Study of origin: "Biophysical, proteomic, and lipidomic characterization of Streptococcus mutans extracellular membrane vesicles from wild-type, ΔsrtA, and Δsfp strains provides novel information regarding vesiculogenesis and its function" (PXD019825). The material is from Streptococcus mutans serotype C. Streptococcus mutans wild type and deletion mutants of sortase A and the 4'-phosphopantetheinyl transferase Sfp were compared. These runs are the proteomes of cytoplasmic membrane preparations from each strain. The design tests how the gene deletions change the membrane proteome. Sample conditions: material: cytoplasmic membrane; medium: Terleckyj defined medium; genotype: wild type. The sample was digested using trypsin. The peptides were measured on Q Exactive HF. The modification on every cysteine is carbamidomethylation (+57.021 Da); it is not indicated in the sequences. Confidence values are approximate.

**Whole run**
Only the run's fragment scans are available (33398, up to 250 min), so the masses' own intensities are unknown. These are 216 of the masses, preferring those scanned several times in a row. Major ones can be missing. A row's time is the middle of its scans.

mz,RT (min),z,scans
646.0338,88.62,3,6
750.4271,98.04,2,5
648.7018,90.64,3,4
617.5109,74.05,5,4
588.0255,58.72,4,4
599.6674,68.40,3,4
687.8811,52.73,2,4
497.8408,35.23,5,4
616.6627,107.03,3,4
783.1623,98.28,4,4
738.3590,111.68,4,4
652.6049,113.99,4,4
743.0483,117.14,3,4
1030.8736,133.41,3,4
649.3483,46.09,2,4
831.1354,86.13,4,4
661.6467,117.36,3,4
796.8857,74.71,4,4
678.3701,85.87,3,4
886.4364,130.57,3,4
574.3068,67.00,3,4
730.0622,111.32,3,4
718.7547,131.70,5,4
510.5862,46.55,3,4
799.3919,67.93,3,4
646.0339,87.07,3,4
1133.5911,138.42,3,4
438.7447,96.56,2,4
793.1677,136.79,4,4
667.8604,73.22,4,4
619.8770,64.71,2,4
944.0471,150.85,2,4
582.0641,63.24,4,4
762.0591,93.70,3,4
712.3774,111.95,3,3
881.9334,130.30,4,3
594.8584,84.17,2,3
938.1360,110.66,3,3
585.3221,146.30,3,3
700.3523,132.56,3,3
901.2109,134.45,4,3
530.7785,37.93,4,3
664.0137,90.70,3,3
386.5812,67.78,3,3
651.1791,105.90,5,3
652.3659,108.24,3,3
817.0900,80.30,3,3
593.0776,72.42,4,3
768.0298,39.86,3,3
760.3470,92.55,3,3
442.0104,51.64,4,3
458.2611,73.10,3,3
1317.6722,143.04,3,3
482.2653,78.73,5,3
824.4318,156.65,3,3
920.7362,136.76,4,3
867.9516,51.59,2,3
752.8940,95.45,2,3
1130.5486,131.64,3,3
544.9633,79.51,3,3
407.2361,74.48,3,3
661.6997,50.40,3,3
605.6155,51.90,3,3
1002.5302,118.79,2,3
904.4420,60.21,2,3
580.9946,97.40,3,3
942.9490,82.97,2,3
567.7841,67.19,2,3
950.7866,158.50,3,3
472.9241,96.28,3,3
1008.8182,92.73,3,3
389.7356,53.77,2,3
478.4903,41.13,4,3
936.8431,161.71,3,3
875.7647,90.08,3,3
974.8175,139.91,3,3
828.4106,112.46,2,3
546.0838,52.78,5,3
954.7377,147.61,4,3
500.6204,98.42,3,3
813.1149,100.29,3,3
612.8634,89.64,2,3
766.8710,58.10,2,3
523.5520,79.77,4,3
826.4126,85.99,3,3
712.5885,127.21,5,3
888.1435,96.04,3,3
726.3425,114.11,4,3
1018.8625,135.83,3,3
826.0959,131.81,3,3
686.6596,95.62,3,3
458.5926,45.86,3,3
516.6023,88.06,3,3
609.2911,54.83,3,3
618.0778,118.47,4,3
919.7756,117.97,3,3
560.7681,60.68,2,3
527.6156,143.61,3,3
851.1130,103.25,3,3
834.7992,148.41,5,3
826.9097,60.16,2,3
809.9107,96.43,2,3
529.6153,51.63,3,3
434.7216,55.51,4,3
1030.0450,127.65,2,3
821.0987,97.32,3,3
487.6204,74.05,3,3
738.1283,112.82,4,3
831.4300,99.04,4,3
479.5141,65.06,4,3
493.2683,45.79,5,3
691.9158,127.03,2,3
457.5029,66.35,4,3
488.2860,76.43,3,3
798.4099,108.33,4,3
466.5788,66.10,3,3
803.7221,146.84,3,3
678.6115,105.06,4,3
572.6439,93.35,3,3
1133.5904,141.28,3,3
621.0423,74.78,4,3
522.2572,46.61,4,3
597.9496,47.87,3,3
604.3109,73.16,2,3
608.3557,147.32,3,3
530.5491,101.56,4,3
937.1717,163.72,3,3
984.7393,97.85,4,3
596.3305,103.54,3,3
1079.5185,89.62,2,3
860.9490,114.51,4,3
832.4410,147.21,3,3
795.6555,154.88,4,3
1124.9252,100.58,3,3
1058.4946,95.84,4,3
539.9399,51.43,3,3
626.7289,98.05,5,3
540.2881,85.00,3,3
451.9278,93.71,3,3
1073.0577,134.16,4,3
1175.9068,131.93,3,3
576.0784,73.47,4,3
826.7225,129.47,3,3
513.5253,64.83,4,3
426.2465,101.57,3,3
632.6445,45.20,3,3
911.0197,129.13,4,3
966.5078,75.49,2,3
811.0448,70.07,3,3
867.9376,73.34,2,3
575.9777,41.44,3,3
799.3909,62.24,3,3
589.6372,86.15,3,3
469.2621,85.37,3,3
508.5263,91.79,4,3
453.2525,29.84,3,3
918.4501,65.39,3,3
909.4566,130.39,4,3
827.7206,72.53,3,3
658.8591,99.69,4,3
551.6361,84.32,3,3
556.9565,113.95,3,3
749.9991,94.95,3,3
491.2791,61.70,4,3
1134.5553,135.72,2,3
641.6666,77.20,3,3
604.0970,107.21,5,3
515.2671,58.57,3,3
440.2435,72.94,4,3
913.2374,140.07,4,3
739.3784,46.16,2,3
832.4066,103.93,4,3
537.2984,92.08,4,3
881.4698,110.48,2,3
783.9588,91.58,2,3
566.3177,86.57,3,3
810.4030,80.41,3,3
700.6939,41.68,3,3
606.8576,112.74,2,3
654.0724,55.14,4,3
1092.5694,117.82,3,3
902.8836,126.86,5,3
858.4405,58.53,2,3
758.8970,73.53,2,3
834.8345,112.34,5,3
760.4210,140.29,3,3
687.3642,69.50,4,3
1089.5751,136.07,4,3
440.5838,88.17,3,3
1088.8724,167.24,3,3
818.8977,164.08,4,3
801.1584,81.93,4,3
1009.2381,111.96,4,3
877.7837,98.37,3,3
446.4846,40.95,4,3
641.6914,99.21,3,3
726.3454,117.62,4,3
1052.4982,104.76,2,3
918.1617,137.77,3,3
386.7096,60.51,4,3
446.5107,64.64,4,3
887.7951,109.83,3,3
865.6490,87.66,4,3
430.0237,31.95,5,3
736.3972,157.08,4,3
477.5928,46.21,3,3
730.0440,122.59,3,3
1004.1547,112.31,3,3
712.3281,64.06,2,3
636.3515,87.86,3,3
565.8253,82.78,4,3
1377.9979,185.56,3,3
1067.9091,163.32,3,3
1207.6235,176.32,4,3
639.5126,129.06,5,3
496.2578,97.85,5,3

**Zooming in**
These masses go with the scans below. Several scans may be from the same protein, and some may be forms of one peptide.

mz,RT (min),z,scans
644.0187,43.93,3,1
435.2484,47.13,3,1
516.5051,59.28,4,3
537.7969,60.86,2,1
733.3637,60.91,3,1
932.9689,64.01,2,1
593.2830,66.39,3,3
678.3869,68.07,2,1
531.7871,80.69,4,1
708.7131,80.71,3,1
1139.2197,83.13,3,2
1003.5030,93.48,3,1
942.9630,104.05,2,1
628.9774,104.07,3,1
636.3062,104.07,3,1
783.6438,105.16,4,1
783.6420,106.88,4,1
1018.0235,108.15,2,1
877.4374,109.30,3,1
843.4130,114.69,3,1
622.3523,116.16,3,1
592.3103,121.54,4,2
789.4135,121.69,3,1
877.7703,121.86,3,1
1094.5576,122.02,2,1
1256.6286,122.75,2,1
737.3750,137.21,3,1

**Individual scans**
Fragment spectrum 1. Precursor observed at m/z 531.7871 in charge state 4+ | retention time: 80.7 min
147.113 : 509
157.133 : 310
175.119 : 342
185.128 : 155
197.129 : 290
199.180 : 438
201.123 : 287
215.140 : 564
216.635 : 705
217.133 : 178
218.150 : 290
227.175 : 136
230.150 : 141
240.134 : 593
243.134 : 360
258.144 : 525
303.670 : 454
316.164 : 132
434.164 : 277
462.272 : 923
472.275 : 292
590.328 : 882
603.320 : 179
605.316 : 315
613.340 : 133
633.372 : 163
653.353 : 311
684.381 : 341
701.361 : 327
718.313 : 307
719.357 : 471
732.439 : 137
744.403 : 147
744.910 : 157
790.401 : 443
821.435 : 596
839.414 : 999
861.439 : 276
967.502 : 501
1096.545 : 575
Ion assignments:
147.113  y1+ +K
653.353  y5+
839.414  y7+ +GE
967.502  y8+ +K
1096.545  y9+ +E
605.316  y10++ +I
230.150  b2+ +TK
472.275  b4+ +EL
603.320  b5+ +M
258.144  y2-H2O+
Sequence: TKELMQALIEKGEYTLEK (prob. 0.99)
Source protein: Threonine synthase (thrC, Q8DWH9)

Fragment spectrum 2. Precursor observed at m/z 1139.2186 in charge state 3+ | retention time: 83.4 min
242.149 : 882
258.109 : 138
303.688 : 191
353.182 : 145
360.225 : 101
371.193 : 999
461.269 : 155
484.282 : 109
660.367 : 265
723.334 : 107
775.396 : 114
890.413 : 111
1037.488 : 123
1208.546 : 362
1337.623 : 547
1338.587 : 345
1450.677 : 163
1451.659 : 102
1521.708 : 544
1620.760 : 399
Ion assignments:
360.225  y3+ +NVK
461.269  y4+ +T
660.367  y6+ +AQ
775.396  y7+ +D
890.413  y8+ +D
1037.488  y9+ +F
1208.546  y11+ +GN
1337.623  y12+ +E
1450.677  y13+ +I
1521.708  y14+ +A
1620.760  y15+ +V
242.149  b2+ +IQ
371.193  b3+ +E
484.282  b4+ +L
353.182  b3-H2O+
258.109  internal QE
Sequence: IQELQMTTQVGDNTHVVAIEGNFDDAQTNVK (prob. 0.90)
Source protein: Threonine synthase (thrC, Q8DWH9)

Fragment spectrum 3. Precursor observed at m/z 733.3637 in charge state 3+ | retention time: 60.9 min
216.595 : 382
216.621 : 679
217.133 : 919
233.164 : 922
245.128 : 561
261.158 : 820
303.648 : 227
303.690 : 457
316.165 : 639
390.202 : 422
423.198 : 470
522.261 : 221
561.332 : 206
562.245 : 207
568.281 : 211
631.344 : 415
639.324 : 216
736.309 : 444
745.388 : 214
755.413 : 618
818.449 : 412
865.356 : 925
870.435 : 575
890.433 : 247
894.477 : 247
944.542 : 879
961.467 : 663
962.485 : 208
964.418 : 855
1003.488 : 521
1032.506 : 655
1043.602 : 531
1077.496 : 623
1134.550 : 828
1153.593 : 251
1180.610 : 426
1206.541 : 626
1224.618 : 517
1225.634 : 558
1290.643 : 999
Ion assignments:
894.477  y7+
1153.593  y10+ +STA
1224.618  y11+ +A
1003.488  b20-NH3++
Sequence: SSGDQ[Deamidated]SPTVIASTASPYKFPR as its M+1 isotope (prob. 0.45); SSGDQSPTVIASTASPYKFPR as its M+2 isotope (prob. 0.10)
Source protein: Threonine synthase (thrC, Q8DWH9), if the peptide is right

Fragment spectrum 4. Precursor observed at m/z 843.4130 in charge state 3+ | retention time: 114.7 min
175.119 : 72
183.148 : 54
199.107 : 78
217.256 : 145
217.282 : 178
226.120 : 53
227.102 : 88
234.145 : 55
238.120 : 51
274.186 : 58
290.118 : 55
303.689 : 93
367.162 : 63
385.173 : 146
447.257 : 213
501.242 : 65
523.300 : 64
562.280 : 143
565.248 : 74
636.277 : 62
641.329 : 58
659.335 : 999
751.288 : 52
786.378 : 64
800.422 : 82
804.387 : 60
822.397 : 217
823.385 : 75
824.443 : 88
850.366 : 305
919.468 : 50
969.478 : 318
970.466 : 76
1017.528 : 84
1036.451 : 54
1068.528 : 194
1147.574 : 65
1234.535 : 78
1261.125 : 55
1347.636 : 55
Ion assignments:
234.145  y2+ +SK
447.257  y5+ +GGV
562.280  y6+ +N[Deamidated]
659.335  y7+ +P
822.397  y8+ +Y
969.478  y9+ +F
1068.528  y10+ +V
290.118  b3+ +AAM[Oxidation]
565.248  b6+ +AGF
636.277  b7+ +A
850.366  b9+ +DV
1234.535  b13+
1347.636  b14+ +I
641.329  y7-H2O+
804.387  y8-H2O+
226.120  b3-CH4SO+
501.242  b6-CH4SO+
786.378  b9-CH4SO+
385.173  internal PGTE
Sequence: AAM[Oxidation]AGFADVPGTEIIVFYPN[Deamidated]GGVSK (prob. 0.99)
Source protein: Threonine synthase (thrC, Q8DWH9)

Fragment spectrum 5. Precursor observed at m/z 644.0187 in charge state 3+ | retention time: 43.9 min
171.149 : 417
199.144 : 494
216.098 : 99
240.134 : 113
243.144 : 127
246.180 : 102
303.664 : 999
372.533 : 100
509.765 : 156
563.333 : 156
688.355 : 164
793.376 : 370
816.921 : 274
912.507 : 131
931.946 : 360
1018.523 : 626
Ion assignments:
563.333  y5+
793.376  y7+ +DD
1018.523  y9+ +PK
509.765  y9++
688.355  y13++
816.921  y16++ +SAV
199.144  b2+ +VV
912.507  b10+
171.149  a2+
243.144  internal GGK
Sequence: VVVSAVGGKDPKDDFAAVR (prob. 0.90)
Source protein: Threonine synthase (thrC, Q8DWH9)

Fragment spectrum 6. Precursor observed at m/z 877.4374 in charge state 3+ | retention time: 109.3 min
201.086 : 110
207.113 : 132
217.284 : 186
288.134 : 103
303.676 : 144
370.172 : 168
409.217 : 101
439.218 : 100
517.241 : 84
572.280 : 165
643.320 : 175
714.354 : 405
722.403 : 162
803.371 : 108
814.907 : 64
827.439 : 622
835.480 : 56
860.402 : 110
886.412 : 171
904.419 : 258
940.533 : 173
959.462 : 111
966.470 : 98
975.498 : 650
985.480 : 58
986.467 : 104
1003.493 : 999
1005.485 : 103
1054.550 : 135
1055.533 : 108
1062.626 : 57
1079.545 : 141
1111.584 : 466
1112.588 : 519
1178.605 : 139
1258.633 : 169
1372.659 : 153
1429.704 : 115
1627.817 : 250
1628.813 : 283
Ion assignments:
409.217  y3+ +YAR
572.280  y4+ +Y
643.320  y5+ +A
714.354  y6+ +A
827.439  y7+ +L
940.533  y8+ +I
1054.550  y9+ +N
1111.584  y10+ +G
1429.704  y13+ +GNF
1627.817  y15+ +PT
803.371  b7+
904.419  b8+ +T
1003.493  b9+ +V
1258.633  b12+ +PTG
1372.659  b13+ +N
886.412  b8-H2O+
985.480  b9-H2O+
986.467  b9-NH3+
975.498  a9+
370.172  internal PTGN
517.241  internal PTGNF
1112.588  y10+ isotope
1628.813  y15+ isotope
Sequence: NGDRVNFTVPTGNFGNILAAYYAR (prob. 0.90)
Source protein: Threonine synthase (thrC, Q8DWH9)

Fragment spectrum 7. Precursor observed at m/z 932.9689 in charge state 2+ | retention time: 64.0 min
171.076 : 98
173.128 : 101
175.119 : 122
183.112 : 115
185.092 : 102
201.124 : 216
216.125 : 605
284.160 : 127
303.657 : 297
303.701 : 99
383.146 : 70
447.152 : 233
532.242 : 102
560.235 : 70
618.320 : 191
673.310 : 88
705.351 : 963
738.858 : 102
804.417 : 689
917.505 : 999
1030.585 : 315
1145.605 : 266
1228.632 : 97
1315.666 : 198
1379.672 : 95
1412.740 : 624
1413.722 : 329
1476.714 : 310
Ion assignments:
175.119  y1+ +R
618.320  y5+
705.351  y6+ +S
804.417  y7+ +V
917.505  y8+ +L
1030.585  y9+ +I
1145.605  y10+ +D
1379.672  y12+ +SM[Oxidation]
1476.714  y13+ +P
738.858  y13++
201.124  b2+ +VT
1412.740  y13-CH4SO+
183.112  b2-H2O+
284.160  b3-H2O+
173.128  a2+
185.092  internal SP
447.152  internal PSM[Oxidation]D
560.235  internal PSM[Oxidation]DI
Sequence: VTTSPSM[Oxidation]DILVSSNLER (prob. 0.99)
Source protein: Threonine synthase (thrC, Q8DWH9)

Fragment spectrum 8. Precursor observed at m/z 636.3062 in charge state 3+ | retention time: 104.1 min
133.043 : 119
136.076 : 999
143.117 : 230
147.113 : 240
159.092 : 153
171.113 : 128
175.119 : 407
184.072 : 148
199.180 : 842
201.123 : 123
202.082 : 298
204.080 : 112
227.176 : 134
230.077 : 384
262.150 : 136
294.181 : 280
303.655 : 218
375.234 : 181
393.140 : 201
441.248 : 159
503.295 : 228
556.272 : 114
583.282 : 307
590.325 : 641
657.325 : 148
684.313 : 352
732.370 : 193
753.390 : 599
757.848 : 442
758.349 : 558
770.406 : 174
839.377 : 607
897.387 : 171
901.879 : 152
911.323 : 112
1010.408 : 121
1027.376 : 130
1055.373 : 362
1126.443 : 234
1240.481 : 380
Ion assignments:
147.113  y1+ +K
294.181  y2+ +F
441.248  y3+ +F
556.272  y4+ +D
657.325  y5+ +T
770.406  y6+ +L
227.176  b2+ +LI
753.390  y6-NH3+
199.180  a2+
133.043  imm(C(cam))
Sequence: LICASNENNVLTDFFK + a sodium ion in place of a proton (+21.982 Da) (site open) (prob. 0.40)
Source protein: Threonine synthase (thrC, Q8DWH9), if the peptide is right

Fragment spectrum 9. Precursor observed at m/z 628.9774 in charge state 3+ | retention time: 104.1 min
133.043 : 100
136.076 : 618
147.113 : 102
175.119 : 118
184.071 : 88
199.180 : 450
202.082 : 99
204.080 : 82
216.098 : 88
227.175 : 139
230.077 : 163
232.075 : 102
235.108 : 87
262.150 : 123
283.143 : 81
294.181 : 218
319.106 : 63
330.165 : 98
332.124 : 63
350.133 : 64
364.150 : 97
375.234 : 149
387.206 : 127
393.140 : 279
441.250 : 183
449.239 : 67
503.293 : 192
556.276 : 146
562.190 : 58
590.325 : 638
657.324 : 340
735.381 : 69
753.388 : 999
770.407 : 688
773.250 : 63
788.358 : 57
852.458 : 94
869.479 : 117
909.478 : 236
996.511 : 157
Ion assignments:
147.113  y1+ +K
294.181  y2+ +F
441.250  y3+ +F
556.276  y4+ +D
657.324  y5+ +T
770.407  y6+ +L
869.479  y7+ +V
227.175  b2+ +LI
387.206  b3+ +C
788.358  b7+
753.388  y6-NH3+
199.180  a2+
184.071  internal SN-H2O
202.082  internal SN
204.080  internal CA-CO
232.075  internal CA
319.106  internal CAS
330.165  internal LTD
364.150  internal TDF
133.043  imm(C(cam))
Sequence: LICASNENNVLTDFFK (prob. 0.99)
Source protein: Threonine synthase (thrC, Q8DWH9)

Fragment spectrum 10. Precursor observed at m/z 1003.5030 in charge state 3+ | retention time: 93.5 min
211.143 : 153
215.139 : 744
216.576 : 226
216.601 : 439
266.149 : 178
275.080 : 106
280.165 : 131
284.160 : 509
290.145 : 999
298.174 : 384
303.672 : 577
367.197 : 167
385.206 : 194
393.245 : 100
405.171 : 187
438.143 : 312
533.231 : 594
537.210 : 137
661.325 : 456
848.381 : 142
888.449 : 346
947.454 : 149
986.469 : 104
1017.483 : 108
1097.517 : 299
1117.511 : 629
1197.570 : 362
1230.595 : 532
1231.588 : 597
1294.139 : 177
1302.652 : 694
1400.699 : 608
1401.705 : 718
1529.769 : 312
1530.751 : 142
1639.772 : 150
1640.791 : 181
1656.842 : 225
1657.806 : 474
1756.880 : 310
Ion assignments: no assignments
Sequence: none found

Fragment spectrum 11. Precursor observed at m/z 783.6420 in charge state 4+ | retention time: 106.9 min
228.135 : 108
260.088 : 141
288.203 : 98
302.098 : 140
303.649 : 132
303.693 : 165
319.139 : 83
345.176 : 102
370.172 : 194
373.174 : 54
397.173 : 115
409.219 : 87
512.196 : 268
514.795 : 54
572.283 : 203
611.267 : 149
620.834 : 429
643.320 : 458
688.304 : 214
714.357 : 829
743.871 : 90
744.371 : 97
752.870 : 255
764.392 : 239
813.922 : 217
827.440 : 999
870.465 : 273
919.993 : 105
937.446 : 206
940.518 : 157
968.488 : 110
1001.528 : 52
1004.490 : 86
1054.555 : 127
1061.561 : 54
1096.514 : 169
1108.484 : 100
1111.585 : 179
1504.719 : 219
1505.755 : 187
Against scan 6, the neutral mass is about 501.25 Da heavier. Recurring here: that scan's y3+, y4+, y5+, y6+, y7+, y8+, y9+ and y10+. Shifted by that mass: that scan's b9+ to 1504.719 (b14+ here).
Ion assignments:
409.219  y3+ +YAR
572.283  y4+ +Y
643.320  y5+ +A
714.357  y6+ +A
827.440  y7+ +L
940.518  y8+ +I
1054.555  y9+ +N
1111.585  y10+ +G
260.088  b3+ +SGD
373.174  b4+ +I
1504.719  b14+
752.870  b14++
937.446  b18++
1096.514  b21++ +FGN
743.871  b14-H2O++
744.371  b14-NH3++
345.176  a4+
228.135  internal NI
319.139  internal GNF
370.172  internal PTGN
Sequence: SGDIKN[Deamidated]GDRVNFTVPTGNFGNILAAYYAR (prob. 0.65); SGDIKNGDRVN[Deamidated]FTVPTGNFGNILAAYYAR (prob. 0.15)
Source protein: Threonine synthase (thrC, Q8DWH9), if the peptide is right

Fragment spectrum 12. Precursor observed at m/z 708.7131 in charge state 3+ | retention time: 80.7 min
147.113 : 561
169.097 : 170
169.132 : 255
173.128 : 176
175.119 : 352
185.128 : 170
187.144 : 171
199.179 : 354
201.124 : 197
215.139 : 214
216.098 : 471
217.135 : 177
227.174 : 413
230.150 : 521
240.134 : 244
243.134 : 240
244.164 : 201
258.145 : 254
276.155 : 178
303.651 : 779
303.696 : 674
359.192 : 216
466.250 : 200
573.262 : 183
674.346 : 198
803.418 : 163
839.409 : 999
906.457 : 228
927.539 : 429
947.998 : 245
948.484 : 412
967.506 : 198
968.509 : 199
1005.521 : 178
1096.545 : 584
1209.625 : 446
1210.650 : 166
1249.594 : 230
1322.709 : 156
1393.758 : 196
Same neutral mass as scan 1, in a different charge state and at about the same time. Shared peaks include scan 1's b2+, y1+, y7+, y8+ and y9+.
Ion assignments:
147.113  y1+ +K
276.155  y2+ +E
839.409  y7+
967.506  y8+ +K
1096.545  y9+ +E
1209.625  y10+ +I
1322.709  y11+ +L
1393.758  y12+ +A
947.998  y16++
230.150  b2+ +TK
359.192  b3+ +E
258.145  y2-H2O+
968.509  y8+ isotope
Sequence: TKELMQALIEKGEYTLEK (prob. 0.99)
Source protein: Threonine synthase (thrC, Q8DWH9)

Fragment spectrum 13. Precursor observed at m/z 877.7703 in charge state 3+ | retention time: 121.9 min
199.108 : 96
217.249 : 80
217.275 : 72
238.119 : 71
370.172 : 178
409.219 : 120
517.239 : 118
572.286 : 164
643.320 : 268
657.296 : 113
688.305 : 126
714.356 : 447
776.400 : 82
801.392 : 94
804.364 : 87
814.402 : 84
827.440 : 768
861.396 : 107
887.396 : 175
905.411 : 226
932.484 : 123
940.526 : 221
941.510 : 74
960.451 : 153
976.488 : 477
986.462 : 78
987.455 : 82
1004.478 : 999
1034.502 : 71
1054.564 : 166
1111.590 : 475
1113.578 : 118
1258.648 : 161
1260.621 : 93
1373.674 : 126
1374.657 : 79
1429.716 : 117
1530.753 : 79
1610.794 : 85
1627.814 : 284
Relative to scan 6, this peptide measures about 1.00 Da heavier. The peaks in common include that scan's y5+, y6+, y7+, y8+, y9+, y10+, y13+ and y15+. Shifted by that mass: scan 6's b7+ to 804.364, b8+ to 905.411, b9+ to 1004.478.
Ion assignments:
409.219  y3+ +YAR
572.286  y4+ +Y
643.320  y5+ +A
714.356  y6+ +A
827.440  y7+ +L
940.526  y8+ +I
1054.564  y9+ +N
1111.590  y10+ +G
1258.648  y11+ +F
1429.716  y13+ +GN
1530.753  y14+ +T
1627.814  y15+ +P
657.296  b6+
804.364  b7+ +F
905.411  b8+ +T
1004.478  b9+ +V
1610.794  y15-NH3+
887.396  b8-H2O+
986.462  b9-H2O+
987.455  b9-NH3+
976.488  a9+
199.108  internal PT
370.172  internal PTGN
517.239  internal PTGNF
Sequence: N[Deamidated]GDRVNFTVPTGNFGNILAAYYAR (prob. 0.60); NGDRVN[Deamidated]FTVPTGNFGNILAAYYAR (prob. 0.25)
Source protein: Threonine synthase (thrC, Q8DWH9)

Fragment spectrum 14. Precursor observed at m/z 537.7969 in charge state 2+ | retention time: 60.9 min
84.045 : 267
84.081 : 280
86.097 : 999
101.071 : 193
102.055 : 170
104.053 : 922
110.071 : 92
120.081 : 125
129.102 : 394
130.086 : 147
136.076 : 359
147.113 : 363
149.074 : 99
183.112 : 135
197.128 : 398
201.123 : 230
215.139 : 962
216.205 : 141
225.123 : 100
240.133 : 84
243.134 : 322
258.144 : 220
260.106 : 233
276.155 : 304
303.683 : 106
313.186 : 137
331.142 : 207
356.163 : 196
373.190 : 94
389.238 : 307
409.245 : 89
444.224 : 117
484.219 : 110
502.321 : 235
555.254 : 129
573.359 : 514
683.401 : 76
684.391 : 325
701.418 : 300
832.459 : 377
Ion assignments:
147.113  y1+ +K
276.155  y2+ +E
389.238  y3+ +I
502.321  y4+ +L
573.359  y5+ +A
701.418  y6+ +Q
832.459  y7+ +M
243.134  b2+ +EL
129.102  y1-H2O+
130.086  y1-NH3+
258.144  y2-H2O+
683.401  y6-H2O+
684.391  y6-NH3+
225.123  b2-H2O+
356.163  b3-H2O+
484.219  b4-H2O+
555.254  b5-H2O+
102.055  a1+
215.139  a2+
260.106  internal MQ
313.186  internal QAL
331.142  internal MQA
373.190  internal LMQ
444.224  internal LMQA
84.045  imm(E-H2O)
84.081  imm(K-NH3)
86.097  imm(L/I)
101.071  imm(Q)
104.053  imm(M)
Sequence: ELMQALIEK (prob. 0.99)
Source protein: Threonine synthase (thrC, Q8DWH9)

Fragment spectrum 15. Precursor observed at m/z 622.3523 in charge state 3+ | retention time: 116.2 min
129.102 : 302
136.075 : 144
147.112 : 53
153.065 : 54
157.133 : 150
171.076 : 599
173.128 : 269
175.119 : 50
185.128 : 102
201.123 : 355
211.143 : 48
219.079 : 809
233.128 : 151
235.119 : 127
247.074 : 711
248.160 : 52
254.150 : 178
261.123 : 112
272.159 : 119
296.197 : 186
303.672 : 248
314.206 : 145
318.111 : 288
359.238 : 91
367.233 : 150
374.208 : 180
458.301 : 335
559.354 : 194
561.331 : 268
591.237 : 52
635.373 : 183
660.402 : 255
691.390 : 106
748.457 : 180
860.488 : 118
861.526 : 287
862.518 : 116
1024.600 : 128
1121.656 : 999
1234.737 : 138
Ion assignments:
147.112  y1+ +K
635.373  y6+
748.457  y7+ +L
1024.600  y9+ +YL
1121.656  y10+ +P
561.331  y10++
1234.737  y11+ +L
247.074  b2+ +DM
318.111  b3+ +A
129.102  y1-H2O+
219.079  a2+
157.133  internal AL-CO
173.128  internal LS-CO
185.128  internal AL
201.123  internal LS
211.143  internal LP
233.128  internal PY-CO
254.150  internal ALS-H2O
261.123  internal PY
272.159  internal ALS
296.197  internal LSI-H2O
314.206  internal LSI
374.208  internal LPY
136.075  imm(Y)
Sequence: DMALSILPYLLTTSAKK (prob. 0.99)
Source protein: Threonine synthase (thrC, Q8DWH9)

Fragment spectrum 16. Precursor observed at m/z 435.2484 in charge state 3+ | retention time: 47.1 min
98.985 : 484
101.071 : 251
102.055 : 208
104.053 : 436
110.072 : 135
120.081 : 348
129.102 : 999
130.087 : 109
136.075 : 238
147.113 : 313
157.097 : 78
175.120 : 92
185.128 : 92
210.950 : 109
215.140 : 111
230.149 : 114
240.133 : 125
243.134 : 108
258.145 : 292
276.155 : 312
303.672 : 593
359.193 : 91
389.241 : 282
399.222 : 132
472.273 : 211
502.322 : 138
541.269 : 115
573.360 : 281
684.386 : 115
Against scan 14, this peptide measures about 229.14 Da heavier. Recurring here: that scan's y1+, y2+, y3+, y4+ and y5+. Shifted by that mass: scan 14's b2+ to 472.273 (b4+ here).
Ion assignments:
147.113  y1+ +K
276.155  y2+ +E
389.241  y3+ +I
502.322  y4+ +L
573.360  y5+ +A
230.149  b2+ +TK
359.193  b3+ +E
472.273  b4+ +L
129.102  y1-H2O+
130.087  y1-NH3+
258.145  y2-H2O+
684.386  y6-NH3+
101.071  imm(Q)
102.055  imm(E)
104.053  imm(M)
Sequence: TKELMQALIEK (prob. 0.99)
Source protein: Threonine synthase (thrC, Q8DWH9)

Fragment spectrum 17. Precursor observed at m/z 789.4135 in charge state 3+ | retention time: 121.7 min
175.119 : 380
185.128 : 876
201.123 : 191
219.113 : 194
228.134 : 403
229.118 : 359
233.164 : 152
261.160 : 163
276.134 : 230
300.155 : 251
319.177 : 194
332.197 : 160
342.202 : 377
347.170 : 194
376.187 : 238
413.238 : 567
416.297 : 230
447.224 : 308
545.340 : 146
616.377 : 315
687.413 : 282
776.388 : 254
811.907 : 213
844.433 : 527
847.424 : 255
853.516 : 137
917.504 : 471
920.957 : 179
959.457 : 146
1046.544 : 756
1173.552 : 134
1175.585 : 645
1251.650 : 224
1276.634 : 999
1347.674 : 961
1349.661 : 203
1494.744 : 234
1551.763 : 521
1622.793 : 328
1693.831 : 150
Ion assignments:
175.119  y1+ +R
416.297  y3+ +IK
545.340  y4+ +E
616.377  y5+ +A
687.413  y6+ +A
917.504  y8+ +ET
1046.544  y9+ +E
1175.585  y10+ +E
1276.634  y11+ +T
1347.674  y12+ +A
1494.744  y13+ +F
1551.763  y14+ +G
776.388  y14++
1622.793  y15+ +A
811.907  y15++
1693.831  y16+ +A
847.424  y16++
920.957  y17++ +F
185.128  b2+ +AI
413.238  b4+ +LD
201.123  internal LD-CO
219.113  internal FA
229.118  internal LD
233.164  internal LF-CO
261.160  internal LF
276.134  internal AGF
332.197  internal LFA
342.202  internal ILD
347.170  internal FAAG
376.187  internal DLF
447.224  internal DLFA
Sequence: AILDLFAAGFATEEETAAEIKR (prob. 0.99)
Source protein: Threonine synthase (thrC, Q8DWH9)

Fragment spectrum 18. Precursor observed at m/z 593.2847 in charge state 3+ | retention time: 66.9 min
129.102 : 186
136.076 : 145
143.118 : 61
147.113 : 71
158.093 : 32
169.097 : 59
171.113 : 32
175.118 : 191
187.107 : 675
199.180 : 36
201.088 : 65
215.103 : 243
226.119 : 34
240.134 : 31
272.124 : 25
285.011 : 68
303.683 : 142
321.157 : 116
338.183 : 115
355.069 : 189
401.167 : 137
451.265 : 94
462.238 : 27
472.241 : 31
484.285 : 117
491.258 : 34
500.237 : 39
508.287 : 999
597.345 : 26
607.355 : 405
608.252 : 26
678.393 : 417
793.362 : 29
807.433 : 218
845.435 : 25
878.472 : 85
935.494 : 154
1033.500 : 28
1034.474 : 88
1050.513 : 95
Ion assignments: no assignments
Sequence: not identified

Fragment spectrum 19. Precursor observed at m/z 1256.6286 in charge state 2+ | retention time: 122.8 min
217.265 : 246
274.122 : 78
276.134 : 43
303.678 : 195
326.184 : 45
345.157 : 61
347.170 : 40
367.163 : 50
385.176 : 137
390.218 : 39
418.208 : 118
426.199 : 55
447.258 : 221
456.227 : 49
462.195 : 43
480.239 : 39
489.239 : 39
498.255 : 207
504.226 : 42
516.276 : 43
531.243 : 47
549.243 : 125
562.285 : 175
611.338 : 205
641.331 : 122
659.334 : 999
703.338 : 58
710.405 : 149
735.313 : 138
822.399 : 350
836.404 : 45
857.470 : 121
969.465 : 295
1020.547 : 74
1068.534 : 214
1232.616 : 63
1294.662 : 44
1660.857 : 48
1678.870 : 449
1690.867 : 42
Compared with scan 4, the neutral mass is about 15.97 Da lighter. Shared peaks include that scan's y5+, y6+, y7+, y8+, y9+ and y10+.
Ion assignments:
447.258  y5+
562.285  y6+ +N[Deamidated]
659.334  y7+ +P
822.399  y8+ +Y
969.465  y9+ +F
1068.534  y10+ +V
1678.870  y16+
274.122  b3+ +AAM
345.157  b4+ +A
549.243  b6+ +GF
735.313  b8+ +AD
1690.867  b17+
641.331  y7-H2O+
1660.857  y16-H2O+
531.243  b6-H2O+
276.134  internal AGF
347.170  internal AGFA
426.199  internal PN[Deamidated]GGV
498.255  internal PGTEI
611.338  internal PGTEII
Sequence: AAMAGFADVPGTEIIVFYPN[Deamidated]GGVSK (prob. 0.90)
Source protein: Threonine synthase (thrC, Q8DWH9)

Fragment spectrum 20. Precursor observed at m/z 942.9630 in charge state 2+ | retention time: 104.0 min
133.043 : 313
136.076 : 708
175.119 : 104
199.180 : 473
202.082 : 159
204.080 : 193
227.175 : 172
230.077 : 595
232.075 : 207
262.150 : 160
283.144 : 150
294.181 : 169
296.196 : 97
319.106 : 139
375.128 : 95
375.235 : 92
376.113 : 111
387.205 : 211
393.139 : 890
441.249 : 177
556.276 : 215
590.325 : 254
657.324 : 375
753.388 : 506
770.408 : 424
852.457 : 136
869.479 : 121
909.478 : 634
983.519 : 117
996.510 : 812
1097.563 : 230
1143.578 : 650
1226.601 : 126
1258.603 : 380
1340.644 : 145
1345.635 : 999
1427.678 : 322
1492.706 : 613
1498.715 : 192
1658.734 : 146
The same neutral mass as scan 9, in a different charge state and at about the same time. Recurring here: scan 9's b2+, b3+, y2+, y3+, y4+, y5+, y6+ and y7+.
Ion assignments:
294.181  y2+ +FK
441.249  y3+ +F
556.276  y4+ +D
657.324  y5+ +T
770.408  y6+ +L
869.479  y7+ +V
983.519  y8+ +N
1097.563  y9+ +N
1226.601  y10+ +E
1340.644  y11+ +N
1427.678  y12+ +S
1498.715  y13+ +A
1658.734  y14+ +C
227.175  b2+ +LI
387.205  b3+ +C
199.180  a2+
319.106  internal CAS
133.043  imm(C(cam))
Sequence: LICASNENNVLTDFFK (prob. 0.99)
Source protein: Threonine synthase (thrC, Q8DWH9)

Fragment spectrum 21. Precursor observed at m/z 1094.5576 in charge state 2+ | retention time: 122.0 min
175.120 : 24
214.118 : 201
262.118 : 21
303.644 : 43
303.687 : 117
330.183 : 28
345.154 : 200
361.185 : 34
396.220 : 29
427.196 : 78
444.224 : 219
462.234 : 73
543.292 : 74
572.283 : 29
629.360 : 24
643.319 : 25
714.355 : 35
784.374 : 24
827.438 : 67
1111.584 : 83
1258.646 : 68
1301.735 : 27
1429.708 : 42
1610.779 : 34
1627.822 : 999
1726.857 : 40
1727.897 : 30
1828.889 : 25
Compared with scan 6, the neutral mass is about 442.19 Da lighter. Shared peaks include that scan's y4+, y5+, y6+, y7+, y10+, y13+ and y15+. Moved by the same mass: scan 6's b7+ to 361.185 (b3+ here), b8+ to 462.234 (b4+ here).
Ion assignments:
175.120  y1+ +R
572.283  y4+ +YYA
643.319  y5+ +A
714.355  y6+ +A
827.438  y7+ +L
1111.584  y10+ +GNI
1258.646  y11+ +F
1429.708  y13+ +GN
1627.822  y15+ +PT
214.118  b2+ +VN
361.185  b3+ +F
462.234  b4+ +T
1610.779  y15-NH3+
444.224  b4-H2O+
543.292  b5-H2O+
262.118  internal NF
Sequence: VNFTVPTGNFGNILAAYYAR (prob. 0.99)
Source protein: Threonine synthase (thrC, Q8DWH9)

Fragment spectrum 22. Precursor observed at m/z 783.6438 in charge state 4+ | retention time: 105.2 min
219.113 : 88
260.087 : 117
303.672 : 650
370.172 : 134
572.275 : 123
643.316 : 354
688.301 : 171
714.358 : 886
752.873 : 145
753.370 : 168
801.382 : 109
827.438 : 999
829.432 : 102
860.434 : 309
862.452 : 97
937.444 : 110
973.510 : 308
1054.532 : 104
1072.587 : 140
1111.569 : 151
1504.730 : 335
Relative to scan 6, the neutral mass is about 501.26 Da heavier. Recurring here: scan 6's y4+, y5+, y6+, y7+ and y10+. Shifted by that mass: that scan's b9+ to 1504.730 (b14+ here).
Ion assignments:
572.275  y4+
643.316  y5+ +A
714.358  y6+ +A
827.438  y7+ +L
1111.569  y10+ +GNI
260.087  b3+ +SGD
1504.730  b14+
752.873  b14++
801.382  b15++ +P
937.444  b18++ +TGN
370.172  internal PTGN
753.370  b14++ isotope
Sequence: SGDIKN[Deamidated]GDRVNFTVPTGNFGNILAAYYAR (prob. 0.75); SGDIKNGDRVN[Deamidated]FTVPTGNFGNILAAYYAR (prob. 0.15)
Source protein: Threonine synthase (thrC, Q8DWH9)

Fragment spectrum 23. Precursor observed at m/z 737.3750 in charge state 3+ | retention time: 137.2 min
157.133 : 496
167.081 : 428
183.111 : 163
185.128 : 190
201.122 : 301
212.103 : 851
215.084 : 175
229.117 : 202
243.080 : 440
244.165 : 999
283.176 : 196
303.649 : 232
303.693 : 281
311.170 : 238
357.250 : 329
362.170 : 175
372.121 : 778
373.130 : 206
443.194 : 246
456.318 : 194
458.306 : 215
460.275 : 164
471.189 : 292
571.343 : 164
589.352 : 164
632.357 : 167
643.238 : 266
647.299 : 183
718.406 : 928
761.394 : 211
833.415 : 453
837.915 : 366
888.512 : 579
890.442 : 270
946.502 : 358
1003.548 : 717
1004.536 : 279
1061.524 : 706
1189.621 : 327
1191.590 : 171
Compared with scan 17, this peptide measures about 156.12 Da lighter. Recurring here: that scan's b2+. Shifted by that mass: that scan's y8+ to 761.394 (y7+ here), y9+ to 890.442 (y8+ here).
Ion assignments:
460.275  y4+
632.357  y6+ +TA
761.394  y7+ +E
890.442  y8+ +E
1191.590  y11+ +ATE
185.128  b2+ +AI
1061.524  y20-NH3++
157.133  a2+
Sequence: AILDLFAAGFATEEETAAEIK (prob. 0.90)
Source protein: Threonine synthase (thrC, Q8DWH9)

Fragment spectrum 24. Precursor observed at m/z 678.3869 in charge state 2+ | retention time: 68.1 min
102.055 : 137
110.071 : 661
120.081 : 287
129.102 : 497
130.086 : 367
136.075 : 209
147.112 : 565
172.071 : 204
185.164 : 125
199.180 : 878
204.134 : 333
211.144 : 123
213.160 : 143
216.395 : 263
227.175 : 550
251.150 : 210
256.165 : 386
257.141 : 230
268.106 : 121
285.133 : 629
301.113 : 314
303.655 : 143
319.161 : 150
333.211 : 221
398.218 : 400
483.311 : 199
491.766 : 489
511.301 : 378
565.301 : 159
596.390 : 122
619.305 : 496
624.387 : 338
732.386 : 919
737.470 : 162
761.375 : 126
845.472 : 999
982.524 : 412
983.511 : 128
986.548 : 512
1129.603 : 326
Ion assignments:
147.112  y1+ +K
333.211  y3+ +SV
619.305  y6+ +GND
732.386  y7+ +L
845.472  y8+ +L
982.524  y9+ +H
491.766  y9++
1129.603  y10+ +F
565.301  y10++
227.175  b2+ +LI
511.301  b4+ +FH
624.387  b5+ +L
737.470  b6+ +L
129.102  y1-H2O+
130.086  y1-NH3+
199.180  a2+
596.390  a5+
172.071  internal GN
251.150  internal HL
257.141  internal FH-CO
285.133  internal FH
398.218  internal IFH
110.071  imm(H)
120.081  imm(F)
Sequence: LIFHLLGNDSVK (prob. 0.99)
Source protein: Threonine synthase (thrC, Q8DWH9)

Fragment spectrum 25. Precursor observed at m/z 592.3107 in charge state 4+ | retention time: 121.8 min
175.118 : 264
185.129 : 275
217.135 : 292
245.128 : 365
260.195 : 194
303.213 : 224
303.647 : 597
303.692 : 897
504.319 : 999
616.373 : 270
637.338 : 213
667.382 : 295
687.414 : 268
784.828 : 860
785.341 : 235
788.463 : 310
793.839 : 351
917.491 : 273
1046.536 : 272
Same neutral mass as scan 17, at another charge and at about the same time. Shared peaks include scan 17's b2+, y1+, y5+, y6+, y8+ and y9+.
Ion assignments:
175.118  y1+ +R
303.213  y2+ +K
616.373  y5+ +AEI
687.414  y6+ +A
788.463  y7+ +T
917.491  y8+ +E
1046.536  y9+ +E
185.129  b2+ +AI
Sequence: AILDLFAAGFATEEETAAEIKR (prob. 0.90)
Source protein: Threonine synthase (thrC, Q8DWH9)

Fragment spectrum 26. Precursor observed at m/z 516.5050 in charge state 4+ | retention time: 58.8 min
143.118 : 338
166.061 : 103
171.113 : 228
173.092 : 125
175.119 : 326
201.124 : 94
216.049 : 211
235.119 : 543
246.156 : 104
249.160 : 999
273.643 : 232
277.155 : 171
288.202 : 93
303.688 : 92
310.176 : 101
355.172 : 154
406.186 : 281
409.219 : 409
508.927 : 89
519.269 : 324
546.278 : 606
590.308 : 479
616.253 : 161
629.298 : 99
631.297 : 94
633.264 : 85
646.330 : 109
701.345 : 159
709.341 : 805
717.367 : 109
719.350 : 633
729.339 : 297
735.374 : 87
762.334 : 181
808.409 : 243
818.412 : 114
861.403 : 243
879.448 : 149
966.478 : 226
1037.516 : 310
Ion assignments:
175.119  y1+ +R
409.219  y3+ +AY
546.278  y4+ +H
273.643  y4++
709.341  y5+ +Y
355.172  y5++
808.409  y6+ +V
879.448  y7+ +A
966.478  y8+ +S
1037.516  y9+ +A
277.155  b2+ +YI
646.330  y12-NH3++
249.160  a2+
143.118  internal AV-CO
171.113  internal AV
173.092  internal TA
235.119  internal PH
Sequence: YIEDPHTAVASAVYHAYR (prob. 0.99)
Source protein: Threonine synthase (thrC, Q8DWH9)

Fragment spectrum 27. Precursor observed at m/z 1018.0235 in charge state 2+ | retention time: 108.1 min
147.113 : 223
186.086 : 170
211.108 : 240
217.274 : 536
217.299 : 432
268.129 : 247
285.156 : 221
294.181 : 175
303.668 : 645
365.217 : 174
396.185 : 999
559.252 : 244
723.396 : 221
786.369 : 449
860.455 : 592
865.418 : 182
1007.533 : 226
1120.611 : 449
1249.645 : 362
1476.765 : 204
Ion assignments:
147.113  y1+ +K
294.181  y2+ +F
365.217  y3+ +A
723.396  y7+
860.455  y8+ +H
1007.533  y9+ +F
1120.611  y10+ +L
1249.645  y11+ +E
1476.765  y13+ +NL
211.108  b2+ +LN[Ammonia-loss]
268.129  b3+ +G
396.185  b4+ +Q
559.252  b5+ +Y
786.369  b7+ +NL
186.086  internal GQ
Sequence: LN[Ammonia-loss]GQYNLELFHGSTIAFK (prob. 0.70)
Source protein: Threonine synthase (thrC, Q8DWH9), if the peptide is right

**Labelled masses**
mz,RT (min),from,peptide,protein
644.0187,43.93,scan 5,VVVSAVGGKDPKDDFAAVR,thrC
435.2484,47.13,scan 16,TKELMQALIEK,thrC
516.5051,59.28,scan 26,YIEDPHTAVASAVYHAYR,thrC
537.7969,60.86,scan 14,ELMQALIEK,thrC
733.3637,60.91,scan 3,SSGDQ[Deamidated]SPTVIASTASPYKFPR as its M+1 isotope (only a guess),"thrC, if the peptide is right"
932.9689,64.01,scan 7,VTTSPSM[Oxidation]DILVSSNLER,thrC
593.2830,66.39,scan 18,not assigned,-
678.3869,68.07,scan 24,LIFHLLGNDSVK,thrC
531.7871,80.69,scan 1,TKELMQALIEKGEYTLEK,thrC
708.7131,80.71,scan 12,TKELMQALIEKGEYTLEK,thrC
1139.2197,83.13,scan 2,IQELQMTTQVGDNTHVVAIEGNFDDAQTNVK,thrC
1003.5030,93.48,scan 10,not assigned,-
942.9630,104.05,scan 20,LICASNENNVLTDFFK,thrC
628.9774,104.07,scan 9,LICASNENNVLTDFFK,thrC
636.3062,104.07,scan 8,"LICASNENNVLTDFFK, carrying a sodium ion in place of a proton (+21.982 Da) at an undetermined site (only a guess)","thrC, if the peptide is right"
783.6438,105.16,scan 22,SGDIKN[Deamidated]GDRVNFTVPTGNFGNILAAYYAR (uncertain),thrC
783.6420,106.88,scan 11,SGDIKN[Deamidated]GDRVNFTVPTGNFGNILAAYYAR (uncertain),"thrC, if the peptide is right"
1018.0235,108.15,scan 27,LN[Ammonia-loss]GQYNLELFHGSTIAFK (uncertain),"thrC, if the peptide is right"
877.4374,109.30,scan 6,NGDRVNFTVPTGNFGNILAAYYAR,thrC
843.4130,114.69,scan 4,AAM[Oxidation]AGFADVPGTEIIVFYPN[Deamidated]GGVSK,thrC
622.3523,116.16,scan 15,DMALSILPYLLTTSAKK,thrC
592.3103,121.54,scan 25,AILDLFAAGFATEEETAAEIKR,thrC
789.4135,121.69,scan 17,AILDLFAAGFATEEETAAEIKR,thrC
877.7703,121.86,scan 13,N[Deamidated]GDRVNFTVPTGNFGNILAAYYAR (site uncertain),thrC
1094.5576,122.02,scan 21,VNFTVPTGNFGNILAAYYAR,thrC
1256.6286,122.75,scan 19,AAMAGFADVPGTEIIVFYPN[Deamidated]GGVSK,thrC
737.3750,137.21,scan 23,AILDLFAAGFATEEETAAEIK,thrC

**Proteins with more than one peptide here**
- Scans 1, 2, 4, 5, 6, 7, 9, 12, 13, 14, 15, 16, 17, 19, 20, 21, 22, 23, 24, 25 and 26: 16 peptides of Threonine synthase (thrC, Q8DWH9). These scans cover residues 113-129, 149-204, 251-279, 288-303, 315-361, 365-386, 393-410 and 433-451 of its 494 residues. Scans 3, 8, 11 and 27 may belong here too.